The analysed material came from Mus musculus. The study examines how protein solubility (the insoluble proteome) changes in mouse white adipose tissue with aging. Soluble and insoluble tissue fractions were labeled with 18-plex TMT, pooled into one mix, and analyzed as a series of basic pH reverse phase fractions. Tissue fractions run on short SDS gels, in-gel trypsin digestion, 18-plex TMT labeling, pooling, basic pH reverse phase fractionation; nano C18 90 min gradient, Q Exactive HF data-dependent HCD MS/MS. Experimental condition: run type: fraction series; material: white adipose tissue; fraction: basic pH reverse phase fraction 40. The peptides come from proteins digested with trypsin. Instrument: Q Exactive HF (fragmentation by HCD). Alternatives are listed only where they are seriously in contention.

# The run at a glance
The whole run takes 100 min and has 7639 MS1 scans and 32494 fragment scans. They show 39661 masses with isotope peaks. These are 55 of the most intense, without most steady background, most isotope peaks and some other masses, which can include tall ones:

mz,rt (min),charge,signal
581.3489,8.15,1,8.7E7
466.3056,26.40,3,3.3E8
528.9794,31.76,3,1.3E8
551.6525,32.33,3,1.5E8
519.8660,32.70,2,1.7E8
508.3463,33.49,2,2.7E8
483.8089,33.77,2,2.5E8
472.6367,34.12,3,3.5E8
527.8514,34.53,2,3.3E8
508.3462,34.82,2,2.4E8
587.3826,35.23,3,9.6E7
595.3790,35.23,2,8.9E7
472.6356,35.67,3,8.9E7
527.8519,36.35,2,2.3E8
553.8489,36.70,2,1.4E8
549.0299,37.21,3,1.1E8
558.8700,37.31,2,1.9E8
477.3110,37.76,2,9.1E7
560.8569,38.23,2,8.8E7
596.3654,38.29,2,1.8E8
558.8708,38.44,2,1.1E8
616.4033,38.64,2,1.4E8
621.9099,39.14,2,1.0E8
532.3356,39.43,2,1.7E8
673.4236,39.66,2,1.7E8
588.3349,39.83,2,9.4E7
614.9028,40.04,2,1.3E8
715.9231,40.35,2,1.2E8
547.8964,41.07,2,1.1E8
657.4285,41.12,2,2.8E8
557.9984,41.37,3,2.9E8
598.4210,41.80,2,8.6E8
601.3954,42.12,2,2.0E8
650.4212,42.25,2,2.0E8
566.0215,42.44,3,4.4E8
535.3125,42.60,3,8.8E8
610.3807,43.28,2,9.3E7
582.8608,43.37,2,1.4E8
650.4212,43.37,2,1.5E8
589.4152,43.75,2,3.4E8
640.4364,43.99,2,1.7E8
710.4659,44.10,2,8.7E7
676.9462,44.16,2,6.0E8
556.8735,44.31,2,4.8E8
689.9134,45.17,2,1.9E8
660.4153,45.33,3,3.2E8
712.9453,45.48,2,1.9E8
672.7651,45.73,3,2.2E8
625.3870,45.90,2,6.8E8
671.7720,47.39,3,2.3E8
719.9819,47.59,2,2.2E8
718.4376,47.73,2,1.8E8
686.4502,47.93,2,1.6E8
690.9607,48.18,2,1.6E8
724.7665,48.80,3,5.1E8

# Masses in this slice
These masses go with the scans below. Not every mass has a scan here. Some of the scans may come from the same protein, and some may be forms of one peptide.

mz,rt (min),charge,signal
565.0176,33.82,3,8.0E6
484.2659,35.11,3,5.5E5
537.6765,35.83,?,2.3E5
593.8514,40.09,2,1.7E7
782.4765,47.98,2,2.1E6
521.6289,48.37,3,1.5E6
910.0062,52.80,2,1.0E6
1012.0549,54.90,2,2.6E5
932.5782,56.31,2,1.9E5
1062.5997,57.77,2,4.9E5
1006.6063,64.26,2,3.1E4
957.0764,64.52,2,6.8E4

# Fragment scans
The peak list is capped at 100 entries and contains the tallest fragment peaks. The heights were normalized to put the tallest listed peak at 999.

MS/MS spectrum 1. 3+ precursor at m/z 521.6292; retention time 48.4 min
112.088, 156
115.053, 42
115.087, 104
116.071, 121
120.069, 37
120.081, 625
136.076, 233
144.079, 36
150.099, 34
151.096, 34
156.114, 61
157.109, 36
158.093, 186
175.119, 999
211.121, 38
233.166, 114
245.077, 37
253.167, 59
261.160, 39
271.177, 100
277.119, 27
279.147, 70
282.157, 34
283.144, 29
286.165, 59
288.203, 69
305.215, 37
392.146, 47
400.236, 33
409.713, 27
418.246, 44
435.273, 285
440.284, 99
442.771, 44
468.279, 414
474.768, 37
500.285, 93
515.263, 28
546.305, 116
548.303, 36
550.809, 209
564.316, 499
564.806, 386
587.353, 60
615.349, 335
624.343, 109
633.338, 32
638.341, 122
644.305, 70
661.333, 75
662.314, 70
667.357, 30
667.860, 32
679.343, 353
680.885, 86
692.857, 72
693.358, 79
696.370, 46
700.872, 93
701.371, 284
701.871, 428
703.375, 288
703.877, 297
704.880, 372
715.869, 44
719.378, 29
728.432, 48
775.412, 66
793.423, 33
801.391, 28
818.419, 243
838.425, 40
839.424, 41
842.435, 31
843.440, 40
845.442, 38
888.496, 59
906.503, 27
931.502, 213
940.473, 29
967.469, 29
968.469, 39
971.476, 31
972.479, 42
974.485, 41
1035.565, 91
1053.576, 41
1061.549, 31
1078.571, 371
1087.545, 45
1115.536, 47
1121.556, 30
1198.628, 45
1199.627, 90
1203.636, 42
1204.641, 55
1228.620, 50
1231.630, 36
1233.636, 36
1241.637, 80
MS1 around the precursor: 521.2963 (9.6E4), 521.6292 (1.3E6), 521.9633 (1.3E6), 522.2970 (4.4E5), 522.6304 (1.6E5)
Ion assignments: 175.119 -> y1, 288.203 -> y2, 435.273 -> y3, 564.316 -> y4, 679.343 -> y5, 474.768 -> y7(2+), 548.303 -> y8(2+), 468.279 -> b1, 615.349 -> b2, 728.432 -> b3, 442.771 -> b4(2+), 500.285 -> b5(2+), 564.806 -> b6(2+), 638.341 -> b7(2+), 157.109 -> y1-H2O, 158.093 -> y1-NH3, 271.177 -> y2-NH3, 418.246 -> y3-NH3, 546.305 -> y4-H2O, 661.333 -> y5-H2O, 662.314 -> y5-NH3, 818.419 -> y6-NH3, 409.713 -> y6-NH3(2+), 931.502 -> y7-NH3, 1078.571 -> y8-NH3, 440.284 -> a1, 587.353 -> a2, 233.166 -> internal FI-CO, 245.077 -> internal DE, 261.160 -> internal FI, 277.119 -> internal EF, 392.146 -> internal DEF, 112.088 -> immonium R-NH3, 120.081 -> immonium F, 136.076 -> immonium Y, 305.215 -> whole tag
Sequences that fit:
1. [TMTpro]-YFIRDEFLR (confident)
Source protein: Guanine nucleotide-binding protein G(s) subunit alpha isoforms XLas (Gnas, Q6R0H7)

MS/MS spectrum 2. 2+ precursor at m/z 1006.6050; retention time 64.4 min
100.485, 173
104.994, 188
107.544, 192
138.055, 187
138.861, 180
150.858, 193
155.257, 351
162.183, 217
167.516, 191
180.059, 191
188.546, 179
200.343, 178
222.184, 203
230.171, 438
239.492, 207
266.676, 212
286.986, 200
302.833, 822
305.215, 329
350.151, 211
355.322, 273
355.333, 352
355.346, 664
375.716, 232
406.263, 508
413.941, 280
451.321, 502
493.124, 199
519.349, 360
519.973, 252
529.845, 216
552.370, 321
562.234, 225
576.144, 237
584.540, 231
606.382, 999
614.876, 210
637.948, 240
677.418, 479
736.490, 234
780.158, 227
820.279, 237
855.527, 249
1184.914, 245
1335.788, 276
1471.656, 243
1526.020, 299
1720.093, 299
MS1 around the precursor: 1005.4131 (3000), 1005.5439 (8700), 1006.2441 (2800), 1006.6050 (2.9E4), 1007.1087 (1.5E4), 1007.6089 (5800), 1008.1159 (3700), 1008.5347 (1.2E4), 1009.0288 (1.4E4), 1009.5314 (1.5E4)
Ion assignments: 451.321 -> y1, 552.370 -> y2, 736.490 -> y4, 1335.788 -> y9, 406.263 -> b1, 519.349 -> b2, 606.382 -> b3, 677.418 -> b4, 305.215 -> whole tag
Sequences that fit:
1. [TMTpro]-TISAPLPYEALTK[TMTpro] (confident)
Source protein: Phosphorylase b kinase regulatory subunit alpha, skeletal muscle isoform (Phka1, P18826)

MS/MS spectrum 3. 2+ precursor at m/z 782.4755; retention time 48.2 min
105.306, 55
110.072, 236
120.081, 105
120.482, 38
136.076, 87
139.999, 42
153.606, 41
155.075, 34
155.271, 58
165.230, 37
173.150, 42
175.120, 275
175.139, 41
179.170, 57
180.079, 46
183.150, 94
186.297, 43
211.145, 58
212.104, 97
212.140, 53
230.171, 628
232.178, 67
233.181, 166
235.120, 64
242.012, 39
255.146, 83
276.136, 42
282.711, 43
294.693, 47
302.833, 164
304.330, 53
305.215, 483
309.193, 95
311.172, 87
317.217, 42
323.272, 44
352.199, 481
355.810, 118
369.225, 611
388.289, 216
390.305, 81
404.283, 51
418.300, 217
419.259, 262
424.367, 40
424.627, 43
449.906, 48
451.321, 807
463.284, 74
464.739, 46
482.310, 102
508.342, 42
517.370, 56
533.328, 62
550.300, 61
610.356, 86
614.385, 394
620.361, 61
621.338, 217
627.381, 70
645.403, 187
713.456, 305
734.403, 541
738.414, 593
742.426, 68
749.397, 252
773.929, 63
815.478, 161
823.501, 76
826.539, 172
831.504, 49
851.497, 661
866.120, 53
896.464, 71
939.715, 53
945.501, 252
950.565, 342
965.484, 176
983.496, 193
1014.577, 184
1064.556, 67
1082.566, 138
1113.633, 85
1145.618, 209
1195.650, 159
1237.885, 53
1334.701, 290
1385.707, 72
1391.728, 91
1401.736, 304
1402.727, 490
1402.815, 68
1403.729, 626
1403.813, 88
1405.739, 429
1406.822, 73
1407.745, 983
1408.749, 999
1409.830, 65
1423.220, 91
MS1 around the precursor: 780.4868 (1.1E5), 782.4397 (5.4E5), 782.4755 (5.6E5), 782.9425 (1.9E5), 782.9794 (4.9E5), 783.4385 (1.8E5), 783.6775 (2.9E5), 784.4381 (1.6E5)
Ion assignments: 451.321 -> y1, 614.385 -> y2, 713.456 -> y3, 826.539 -> y4, 463.284 -> b2, 610.356 -> b3, 738.414 -> b4, 851.497 -> b5, 950.565 -> b6, 1113.633 -> b7, 823.501 -> a5, 120.081 -> immonium F, 136.076 -> immonium Y, 305.215 -> whole tag
Sequences that fit:
1. [TMTpro]-GTFQIVYK[TMTpro] (confident)
Source protein: THUMP domain-containing protein 1 (Thumpd1, Q99J36)
Looks chimeric with: [TMTpro]-NMAQFSVLPPR (2+, m/z 782.44): 175.120 -> y1, 369.225 -> y3, 482.310 -> y4, 550.300 -> b2, 621.338 -> b3, 749.397 -> b4, 815.478 -> y7, 896.464 -> b5, 983.496 -> b6, 1014.577 -> y9, 1082.566 -> b7, 1145.618 -> y10, 1195.650 -> b8

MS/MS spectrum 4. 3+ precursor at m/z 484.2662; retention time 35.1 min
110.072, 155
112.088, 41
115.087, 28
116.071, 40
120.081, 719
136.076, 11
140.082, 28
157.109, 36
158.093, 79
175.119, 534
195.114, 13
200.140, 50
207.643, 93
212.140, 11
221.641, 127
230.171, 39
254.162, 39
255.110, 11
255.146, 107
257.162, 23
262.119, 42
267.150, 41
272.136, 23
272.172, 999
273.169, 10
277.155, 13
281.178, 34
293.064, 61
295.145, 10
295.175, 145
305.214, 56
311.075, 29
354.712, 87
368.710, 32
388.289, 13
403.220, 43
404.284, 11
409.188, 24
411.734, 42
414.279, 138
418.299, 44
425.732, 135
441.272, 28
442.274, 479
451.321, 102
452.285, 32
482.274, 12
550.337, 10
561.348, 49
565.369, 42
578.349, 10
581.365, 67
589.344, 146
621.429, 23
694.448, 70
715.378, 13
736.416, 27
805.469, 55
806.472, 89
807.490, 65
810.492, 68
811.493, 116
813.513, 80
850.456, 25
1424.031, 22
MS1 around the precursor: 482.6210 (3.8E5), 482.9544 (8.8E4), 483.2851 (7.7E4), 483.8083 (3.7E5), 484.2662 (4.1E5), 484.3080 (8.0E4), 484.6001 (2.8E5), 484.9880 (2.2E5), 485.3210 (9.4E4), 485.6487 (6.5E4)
Ion assignments: 175.119 -> y1, 272.172 -> y2, 715.378 -> y6, 442.274 -> b1, 221.641 -> b1(2+), 589.344 -> b2, 295.175 -> b2(2+), 736.416 -> b3, 368.710 -> b3(2+), 850.456 -> b4, 425.732 -> b4(2+), 482.274 -> b5(2+), 157.109 -> y1-H2O, 158.093 -> y1-NH3, 254.162 -> y2-H2O, 255.146 -> y2-NH3, 414.279 -> a1, 561.348 -> a2, 262.119 -> internal FN, 267.150 -> internal FF-CO, 295.145 -> internal FF, 409.188 -> internal FFN, 110.072 -> immonium H, 112.088 -> immonium R-NH3, 120.081 -> immonium F, 305.214 -> whole tag
Sequences that fit:
1. [TMTpro]-HFFNITDPR (confident)
Source protein: Sideroflexin-2 (Sfxn2, Q925N2)

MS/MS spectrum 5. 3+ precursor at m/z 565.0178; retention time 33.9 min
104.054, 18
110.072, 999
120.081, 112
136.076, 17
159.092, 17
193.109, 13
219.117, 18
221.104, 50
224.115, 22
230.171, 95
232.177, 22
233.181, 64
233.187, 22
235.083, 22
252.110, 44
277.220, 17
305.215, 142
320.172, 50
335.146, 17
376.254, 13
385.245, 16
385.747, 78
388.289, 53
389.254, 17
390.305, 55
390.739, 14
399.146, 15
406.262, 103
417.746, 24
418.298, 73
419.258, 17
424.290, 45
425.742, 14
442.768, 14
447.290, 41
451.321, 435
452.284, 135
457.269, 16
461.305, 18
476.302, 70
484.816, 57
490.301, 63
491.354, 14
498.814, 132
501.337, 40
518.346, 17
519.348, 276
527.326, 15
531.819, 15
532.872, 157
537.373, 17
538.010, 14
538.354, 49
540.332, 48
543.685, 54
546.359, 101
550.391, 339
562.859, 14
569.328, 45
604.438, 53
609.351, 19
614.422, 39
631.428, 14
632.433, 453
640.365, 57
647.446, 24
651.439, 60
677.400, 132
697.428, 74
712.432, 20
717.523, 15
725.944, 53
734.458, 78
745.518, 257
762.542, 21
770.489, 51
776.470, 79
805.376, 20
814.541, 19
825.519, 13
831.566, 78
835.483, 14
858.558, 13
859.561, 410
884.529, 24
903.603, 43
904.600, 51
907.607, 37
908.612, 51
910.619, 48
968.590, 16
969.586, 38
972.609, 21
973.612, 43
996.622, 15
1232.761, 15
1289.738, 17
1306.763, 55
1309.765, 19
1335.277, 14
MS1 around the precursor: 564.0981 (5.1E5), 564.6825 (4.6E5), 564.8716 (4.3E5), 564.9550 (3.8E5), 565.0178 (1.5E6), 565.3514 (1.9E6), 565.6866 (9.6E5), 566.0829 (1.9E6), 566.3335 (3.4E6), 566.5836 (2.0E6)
Ion assignments: 451.321 -> y1, 550.391 -> y2, 697.428 -> y3, 417.746 -> y4(2+), 406.262 -> b1, 519.348 -> b2, 632.433 -> b3, 745.518 -> b4, 859.561 -> b5, 996.622 -> b6, 498.814 -> b6(2+), 770.489 -> y4-CH4SO, 385.747 -> y4-CH4SO(2+), 884.529 -> y5-CH4SO, 501.337 -> b2-H2O, 614.422 -> b3-H2O, 490.301 -> b6-NH3(2+), 491.354 -> a2, 604.438 -> a3, 717.523 -> a4, 831.566 -> a5, 543.685 -> precursor-CH4SO(3+), 224.115 -> internal NH-CO, 252.110 -> internal NH, 399.146 -> internal NHM[Oxidation], 104.054 -> immonium M, 110.072 -> immonium H, 305.215 -> whole tag
Sequences that fit:
1. [TMTpro]-TLLLNHM[Oxidation]VK[TMTpro] (confident)
Source protein: Transforming growth factor-beta-induced protein ig-h3 (Tgfbi, P82198)

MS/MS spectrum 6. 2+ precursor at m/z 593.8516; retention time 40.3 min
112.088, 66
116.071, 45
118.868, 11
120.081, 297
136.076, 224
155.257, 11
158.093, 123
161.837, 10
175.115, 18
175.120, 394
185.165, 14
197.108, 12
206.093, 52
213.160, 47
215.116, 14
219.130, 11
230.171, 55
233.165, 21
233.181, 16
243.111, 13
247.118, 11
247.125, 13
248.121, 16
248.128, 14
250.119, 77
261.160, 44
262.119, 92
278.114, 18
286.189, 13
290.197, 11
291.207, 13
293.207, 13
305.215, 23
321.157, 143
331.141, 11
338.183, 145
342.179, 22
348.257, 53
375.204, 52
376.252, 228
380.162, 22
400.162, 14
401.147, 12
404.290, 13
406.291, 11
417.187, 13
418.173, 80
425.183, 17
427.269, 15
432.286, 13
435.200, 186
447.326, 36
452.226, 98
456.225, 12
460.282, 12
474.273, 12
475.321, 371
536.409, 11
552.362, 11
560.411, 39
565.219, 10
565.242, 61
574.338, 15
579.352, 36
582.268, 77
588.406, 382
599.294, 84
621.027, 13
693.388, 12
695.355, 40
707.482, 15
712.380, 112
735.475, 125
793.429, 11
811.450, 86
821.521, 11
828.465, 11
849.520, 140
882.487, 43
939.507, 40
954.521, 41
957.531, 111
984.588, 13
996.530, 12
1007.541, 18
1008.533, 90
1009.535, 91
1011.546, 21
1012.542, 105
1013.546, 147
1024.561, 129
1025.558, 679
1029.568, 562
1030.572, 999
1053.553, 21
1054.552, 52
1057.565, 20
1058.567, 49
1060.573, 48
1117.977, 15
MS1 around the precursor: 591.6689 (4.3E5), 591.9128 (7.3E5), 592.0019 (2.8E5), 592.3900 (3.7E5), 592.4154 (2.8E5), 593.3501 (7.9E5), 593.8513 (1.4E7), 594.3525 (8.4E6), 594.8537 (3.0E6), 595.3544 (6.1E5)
Ion assignments: 175.120 -> y1, 338.183 -> y2, 452.226 -> y3, 599.294 -> y4, 712.380 -> y5, 811.450 -> y6, 376.252 -> b1, 475.321 -> b2, 588.406 -> b3, 735.475 -> b4, 849.520 -> b5, 158.093 -> y1-NH3, 321.157 -> y2-NH3, 435.200 -> y3-NH3, 582.268 -> y4-NH3, 695.355 -> y5-NH3, 348.257 -> a1, 447.326 -> a2, 560.411 -> a3, 707.482 -> a4, 821.521 -> a5, 185.165 -> internal VL-CO, 213.160 -> internal VL, 233.165 -> internal LF-CO, 250.119 -> internal NY-CO, 261.160 -> internal LF, 262.119 -> internal FN, 278.114 -> internal NY, 375.204 -> internal LFN, 425.183 -> internal FNY, 474.273 -> internal VLFN, 112.088 -> immonium R-NH3, 120.081 -> immonium F, 136.076 -> immonium Y, 305.215 -> whole tag
Sequences that fit:
1. [TMTpro]-AVLFNYR (confident)
Source protein: Complement C3 (C3, P01027)

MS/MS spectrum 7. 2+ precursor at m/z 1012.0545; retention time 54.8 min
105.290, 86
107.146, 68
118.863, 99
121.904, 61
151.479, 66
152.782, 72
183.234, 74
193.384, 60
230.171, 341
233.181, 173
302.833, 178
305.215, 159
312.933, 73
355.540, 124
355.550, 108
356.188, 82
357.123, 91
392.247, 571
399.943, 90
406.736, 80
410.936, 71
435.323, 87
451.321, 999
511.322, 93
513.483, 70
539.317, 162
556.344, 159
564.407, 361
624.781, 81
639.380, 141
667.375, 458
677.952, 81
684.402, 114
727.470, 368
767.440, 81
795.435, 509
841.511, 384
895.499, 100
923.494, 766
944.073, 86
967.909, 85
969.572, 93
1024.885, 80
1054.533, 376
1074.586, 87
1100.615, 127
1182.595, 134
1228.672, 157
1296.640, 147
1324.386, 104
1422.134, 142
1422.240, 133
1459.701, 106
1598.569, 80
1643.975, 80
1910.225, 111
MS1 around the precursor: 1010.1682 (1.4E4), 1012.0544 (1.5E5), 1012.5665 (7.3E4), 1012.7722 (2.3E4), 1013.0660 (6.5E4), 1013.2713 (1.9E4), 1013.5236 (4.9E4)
Ion assignments: 451.321 -> y1, 564.407 -> y2, 727.470 -> y3, 841.511 -> y4, 969.572 -> y5, 1100.615 -> y6, 1228.672 -> y7, 392.247 -> b1, 539.317 -> b2, 667.375 -> b3, 795.435 -> b4, 923.494 -> b5, 1054.533 -> b6, 1182.595 -> b7, 1296.640 -> b8, 1459.701 -> b9, 511.322 -> a2, 639.380 -> a3, 767.440 -> a4, 895.499 -> a5, 305.215 -> whole tag
Sequences that fit:
1. [TMTpro]-SFQQQMQNYLK[TMTpro] (confident)
Source protein: CD63 antigen (Cd63, P41731)

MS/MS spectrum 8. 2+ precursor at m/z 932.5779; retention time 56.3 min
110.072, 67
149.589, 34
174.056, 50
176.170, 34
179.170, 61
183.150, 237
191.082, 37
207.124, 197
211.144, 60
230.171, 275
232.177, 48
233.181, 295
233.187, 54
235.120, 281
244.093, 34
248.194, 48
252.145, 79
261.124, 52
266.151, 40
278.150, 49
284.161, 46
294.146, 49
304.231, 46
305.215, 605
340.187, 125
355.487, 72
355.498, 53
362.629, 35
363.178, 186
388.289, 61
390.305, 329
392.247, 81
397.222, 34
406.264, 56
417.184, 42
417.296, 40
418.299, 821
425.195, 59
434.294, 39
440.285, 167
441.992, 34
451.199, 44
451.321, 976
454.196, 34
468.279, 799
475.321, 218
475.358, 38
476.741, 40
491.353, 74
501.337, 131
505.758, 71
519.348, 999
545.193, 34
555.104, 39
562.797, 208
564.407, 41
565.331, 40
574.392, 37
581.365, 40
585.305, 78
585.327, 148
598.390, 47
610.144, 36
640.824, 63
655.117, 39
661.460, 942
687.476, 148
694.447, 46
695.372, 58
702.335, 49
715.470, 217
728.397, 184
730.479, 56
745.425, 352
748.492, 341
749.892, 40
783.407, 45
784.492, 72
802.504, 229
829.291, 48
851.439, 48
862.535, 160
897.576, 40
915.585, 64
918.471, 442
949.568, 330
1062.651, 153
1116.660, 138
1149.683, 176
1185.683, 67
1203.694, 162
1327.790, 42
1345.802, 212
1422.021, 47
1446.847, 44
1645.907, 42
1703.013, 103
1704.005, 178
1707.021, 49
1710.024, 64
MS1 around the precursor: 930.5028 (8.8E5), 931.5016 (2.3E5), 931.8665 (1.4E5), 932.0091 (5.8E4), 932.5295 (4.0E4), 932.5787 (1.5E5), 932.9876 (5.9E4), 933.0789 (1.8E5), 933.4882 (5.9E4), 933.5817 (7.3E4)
Ion assignments: 451.321 -> y1, 564.407 -> y2, 661.460 -> y3, 748.492 -> y4, 862.535 -> y5, 949.568 -> y6, 1062.651 -> y7, 1149.683 -> y8, 1345.802 -> y10, 1446.847 -> y11, 418.299 -> b1, 519.348 -> b2, 715.470 -> b4, 802.504 -> b5, 915.585 -> b6, 1116.660 -> b8, 1203.694 -> b9, 434.294 -> y1-NH3, 730.479 -> y4-H2O, 1327.790 -> y10-H2O, 501.337 -> b2-H2O, 598.390 -> b3-H2O, 784.492 -> b5-H2O, 897.576 -> b6-H2O, 1185.683 -> b9-H2O, 390.305 -> a1, 491.353 -> a2, 687.476 -> a4, 183.150 -> internal PI-CO, 211.144 -> internal PI, 266.151 -> internal PVS-H2O, 284.161 -> internal PVS, 305.215 -> whole tag
Sequences that fit:
1. [TMTpro]-LTPVSLSNSPIK[TMTpro] (confident)
Source protein: Transcriptional regulator ATRX (Atrx, Q61687)

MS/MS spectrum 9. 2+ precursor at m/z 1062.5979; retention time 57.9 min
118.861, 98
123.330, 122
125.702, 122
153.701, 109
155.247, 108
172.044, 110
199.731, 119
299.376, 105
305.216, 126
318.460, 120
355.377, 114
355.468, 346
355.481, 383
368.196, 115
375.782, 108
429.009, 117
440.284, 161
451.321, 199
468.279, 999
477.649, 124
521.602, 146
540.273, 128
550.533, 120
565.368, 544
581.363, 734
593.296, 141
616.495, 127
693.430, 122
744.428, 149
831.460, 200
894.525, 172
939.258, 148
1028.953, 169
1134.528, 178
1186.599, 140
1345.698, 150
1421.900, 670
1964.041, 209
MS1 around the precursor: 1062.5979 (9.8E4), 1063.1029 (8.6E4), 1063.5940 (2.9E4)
Ion assignments: 451.321 -> y1, 565.368 -> y3, 894.525 -> y6, 468.279 -> b1, 581.363 -> b2, 744.428 -> b3, 831.460 -> b4, 1345.698 -> b9, 440.284 -> a1, 305.216 -> whole tag
Sequences that fit:
1. [TMTpro]-YLYSGQTLDTLGGK[TMTpro] (confident)
Source protein: Transforming growth factor-beta-induced protein ig-h3 (Tgfbi, P82198)

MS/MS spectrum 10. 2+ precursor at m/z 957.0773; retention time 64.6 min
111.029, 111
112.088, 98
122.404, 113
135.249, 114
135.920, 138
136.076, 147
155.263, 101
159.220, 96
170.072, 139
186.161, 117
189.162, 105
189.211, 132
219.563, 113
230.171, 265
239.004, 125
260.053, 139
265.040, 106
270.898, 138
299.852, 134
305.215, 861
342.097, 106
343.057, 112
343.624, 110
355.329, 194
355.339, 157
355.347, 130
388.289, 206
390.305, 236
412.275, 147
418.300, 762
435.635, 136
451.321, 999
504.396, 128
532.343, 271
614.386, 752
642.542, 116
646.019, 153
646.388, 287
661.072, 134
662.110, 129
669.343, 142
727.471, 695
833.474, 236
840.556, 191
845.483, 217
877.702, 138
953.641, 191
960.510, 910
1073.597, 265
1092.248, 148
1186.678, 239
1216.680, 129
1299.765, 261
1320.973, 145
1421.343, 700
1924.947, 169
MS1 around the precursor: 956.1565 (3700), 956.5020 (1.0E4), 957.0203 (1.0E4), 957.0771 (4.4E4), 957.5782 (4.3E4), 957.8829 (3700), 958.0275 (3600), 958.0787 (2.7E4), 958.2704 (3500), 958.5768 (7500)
Ion assignments: 451.321 -> y1, 614.386 -> y2, 727.471 -> y3, 840.556 -> y4, 953.641 -> y5, 418.300 -> b1, 532.343 -> b2, 646.388 -> b3, 845.483 -> b5, 960.510 -> b6, 1073.597 -> b7, 1186.678 -> b8, 1299.765 -> b9, 390.305 -> a1, 136.076 -> immonium Y, 305.215 -> whole tag
Sequences that fit:
1. [TMTpro]-INNAQDLLLYK[TMTpro] (confident)
Source protein: TLC domain-containing protein 1 (Tlcd1, Q99JT6)

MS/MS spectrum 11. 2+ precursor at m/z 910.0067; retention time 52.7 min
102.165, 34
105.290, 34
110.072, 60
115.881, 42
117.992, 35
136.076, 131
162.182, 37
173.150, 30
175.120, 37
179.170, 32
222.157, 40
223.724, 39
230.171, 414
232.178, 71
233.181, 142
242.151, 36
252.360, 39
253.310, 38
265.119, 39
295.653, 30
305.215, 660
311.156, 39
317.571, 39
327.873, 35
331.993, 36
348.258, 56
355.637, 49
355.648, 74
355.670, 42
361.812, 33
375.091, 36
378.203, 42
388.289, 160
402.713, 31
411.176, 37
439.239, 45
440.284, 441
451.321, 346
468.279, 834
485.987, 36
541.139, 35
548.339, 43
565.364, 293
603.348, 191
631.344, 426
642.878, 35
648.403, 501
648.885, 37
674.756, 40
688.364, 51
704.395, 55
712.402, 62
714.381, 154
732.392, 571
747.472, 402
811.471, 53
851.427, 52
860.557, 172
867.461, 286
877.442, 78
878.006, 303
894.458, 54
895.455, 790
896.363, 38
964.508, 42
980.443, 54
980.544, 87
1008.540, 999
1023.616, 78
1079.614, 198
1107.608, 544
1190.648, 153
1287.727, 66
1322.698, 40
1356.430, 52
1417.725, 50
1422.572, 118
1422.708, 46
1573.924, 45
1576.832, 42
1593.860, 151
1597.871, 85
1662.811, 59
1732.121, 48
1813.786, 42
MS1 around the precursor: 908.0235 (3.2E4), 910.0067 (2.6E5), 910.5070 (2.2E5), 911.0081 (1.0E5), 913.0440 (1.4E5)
Ion assignments: 451.321 -> y1, 565.364 -> y2, 712.402 -> y3, 811.471 -> y4, 468.279 -> b1, 631.344 -> b2, 732.392 -> b3, 895.455 -> b4, 1008.540 -> b5, 1107.608 -> b6, 548.339 -> y2-NH3, 648.403 -> y3-CH4SO, 747.472 -> y4-CH4SO, 860.557 -> y5-CH4SO, 1023.616 -> y6-CH4SO, 1287.727 -> y8-CH4SO, 714.381 -> b3-H2O, 877.442 -> b4-H2O, 1190.648 -> b7-CH4SO, 440.284 -> a1, 603.348 -> a2, 704.395 -> a3, 867.461 -> a4, 980.544 -> a5, 1079.614 -> a6, 878.006 -> precursor-CH4SO(2+), 265.119 -> internal YT, 378.203 -> internal TYL, 136.076 -> immonium Y, 305.215 -> whole tag
Sequences that fit:
1. [TMTpro]-YYTYLVM[Oxidation]NK[TMTpro] (confident)
Source protein: Complement C3 (C3, P01027)

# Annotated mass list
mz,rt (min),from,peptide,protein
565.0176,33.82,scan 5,[TMTpro]-TLLLNHM[Oxidation]VK[TMTpro],Tgfbi
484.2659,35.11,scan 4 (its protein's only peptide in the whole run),[TMTpro]-HFFNITDPR,Sfxn2 (rests on one peptide)
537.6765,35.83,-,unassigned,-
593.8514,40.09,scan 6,[TMTpro]-AVLFNYR,C3
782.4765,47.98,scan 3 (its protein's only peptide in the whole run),[TMTpro]-GTFQIVYK[TMTpro],Thumpd1 (rests on one peptide)
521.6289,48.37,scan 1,[TMTpro]-YFIRDEFLR,Gnas
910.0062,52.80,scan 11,[TMTpro]-YYTYLVM[Oxidation]NK[TMTpro],C3
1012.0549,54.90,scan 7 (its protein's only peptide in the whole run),[TMTpro]-SFQQQMQNYLK[TMTpro],Cd63 (rests on one peptide)
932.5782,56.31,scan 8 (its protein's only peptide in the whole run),[TMTpro]-LTPVSLSNSPIK[TMTpro],Atrx (rests on one peptide)
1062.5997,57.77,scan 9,[TMTpro]-YLYSGQTLDTLGGK[TMTpro],Tgfbi
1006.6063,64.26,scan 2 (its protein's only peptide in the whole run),[TMTpro]-TISAPLPYEALTK[TMTpro],Phka1 (rests on one peptide)
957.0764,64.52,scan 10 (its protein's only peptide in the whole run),[TMTpro]-INNAQDLLLYK[TMTpro],Tlcd1 (rests on one peptide)

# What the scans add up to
- Scans 5 and 9: 2 peptides of Transforming growth factor-beta-induced protein ig-h3 (Tgfbi, P82198). These scans cover residues 433-441 and 448-461 of its 683 residues.
- Scans 6 and 11: 2 peptides of Complement C3 (C3, P01027). These scans cover residues 489-497 and 849-855 of its 1663 residues.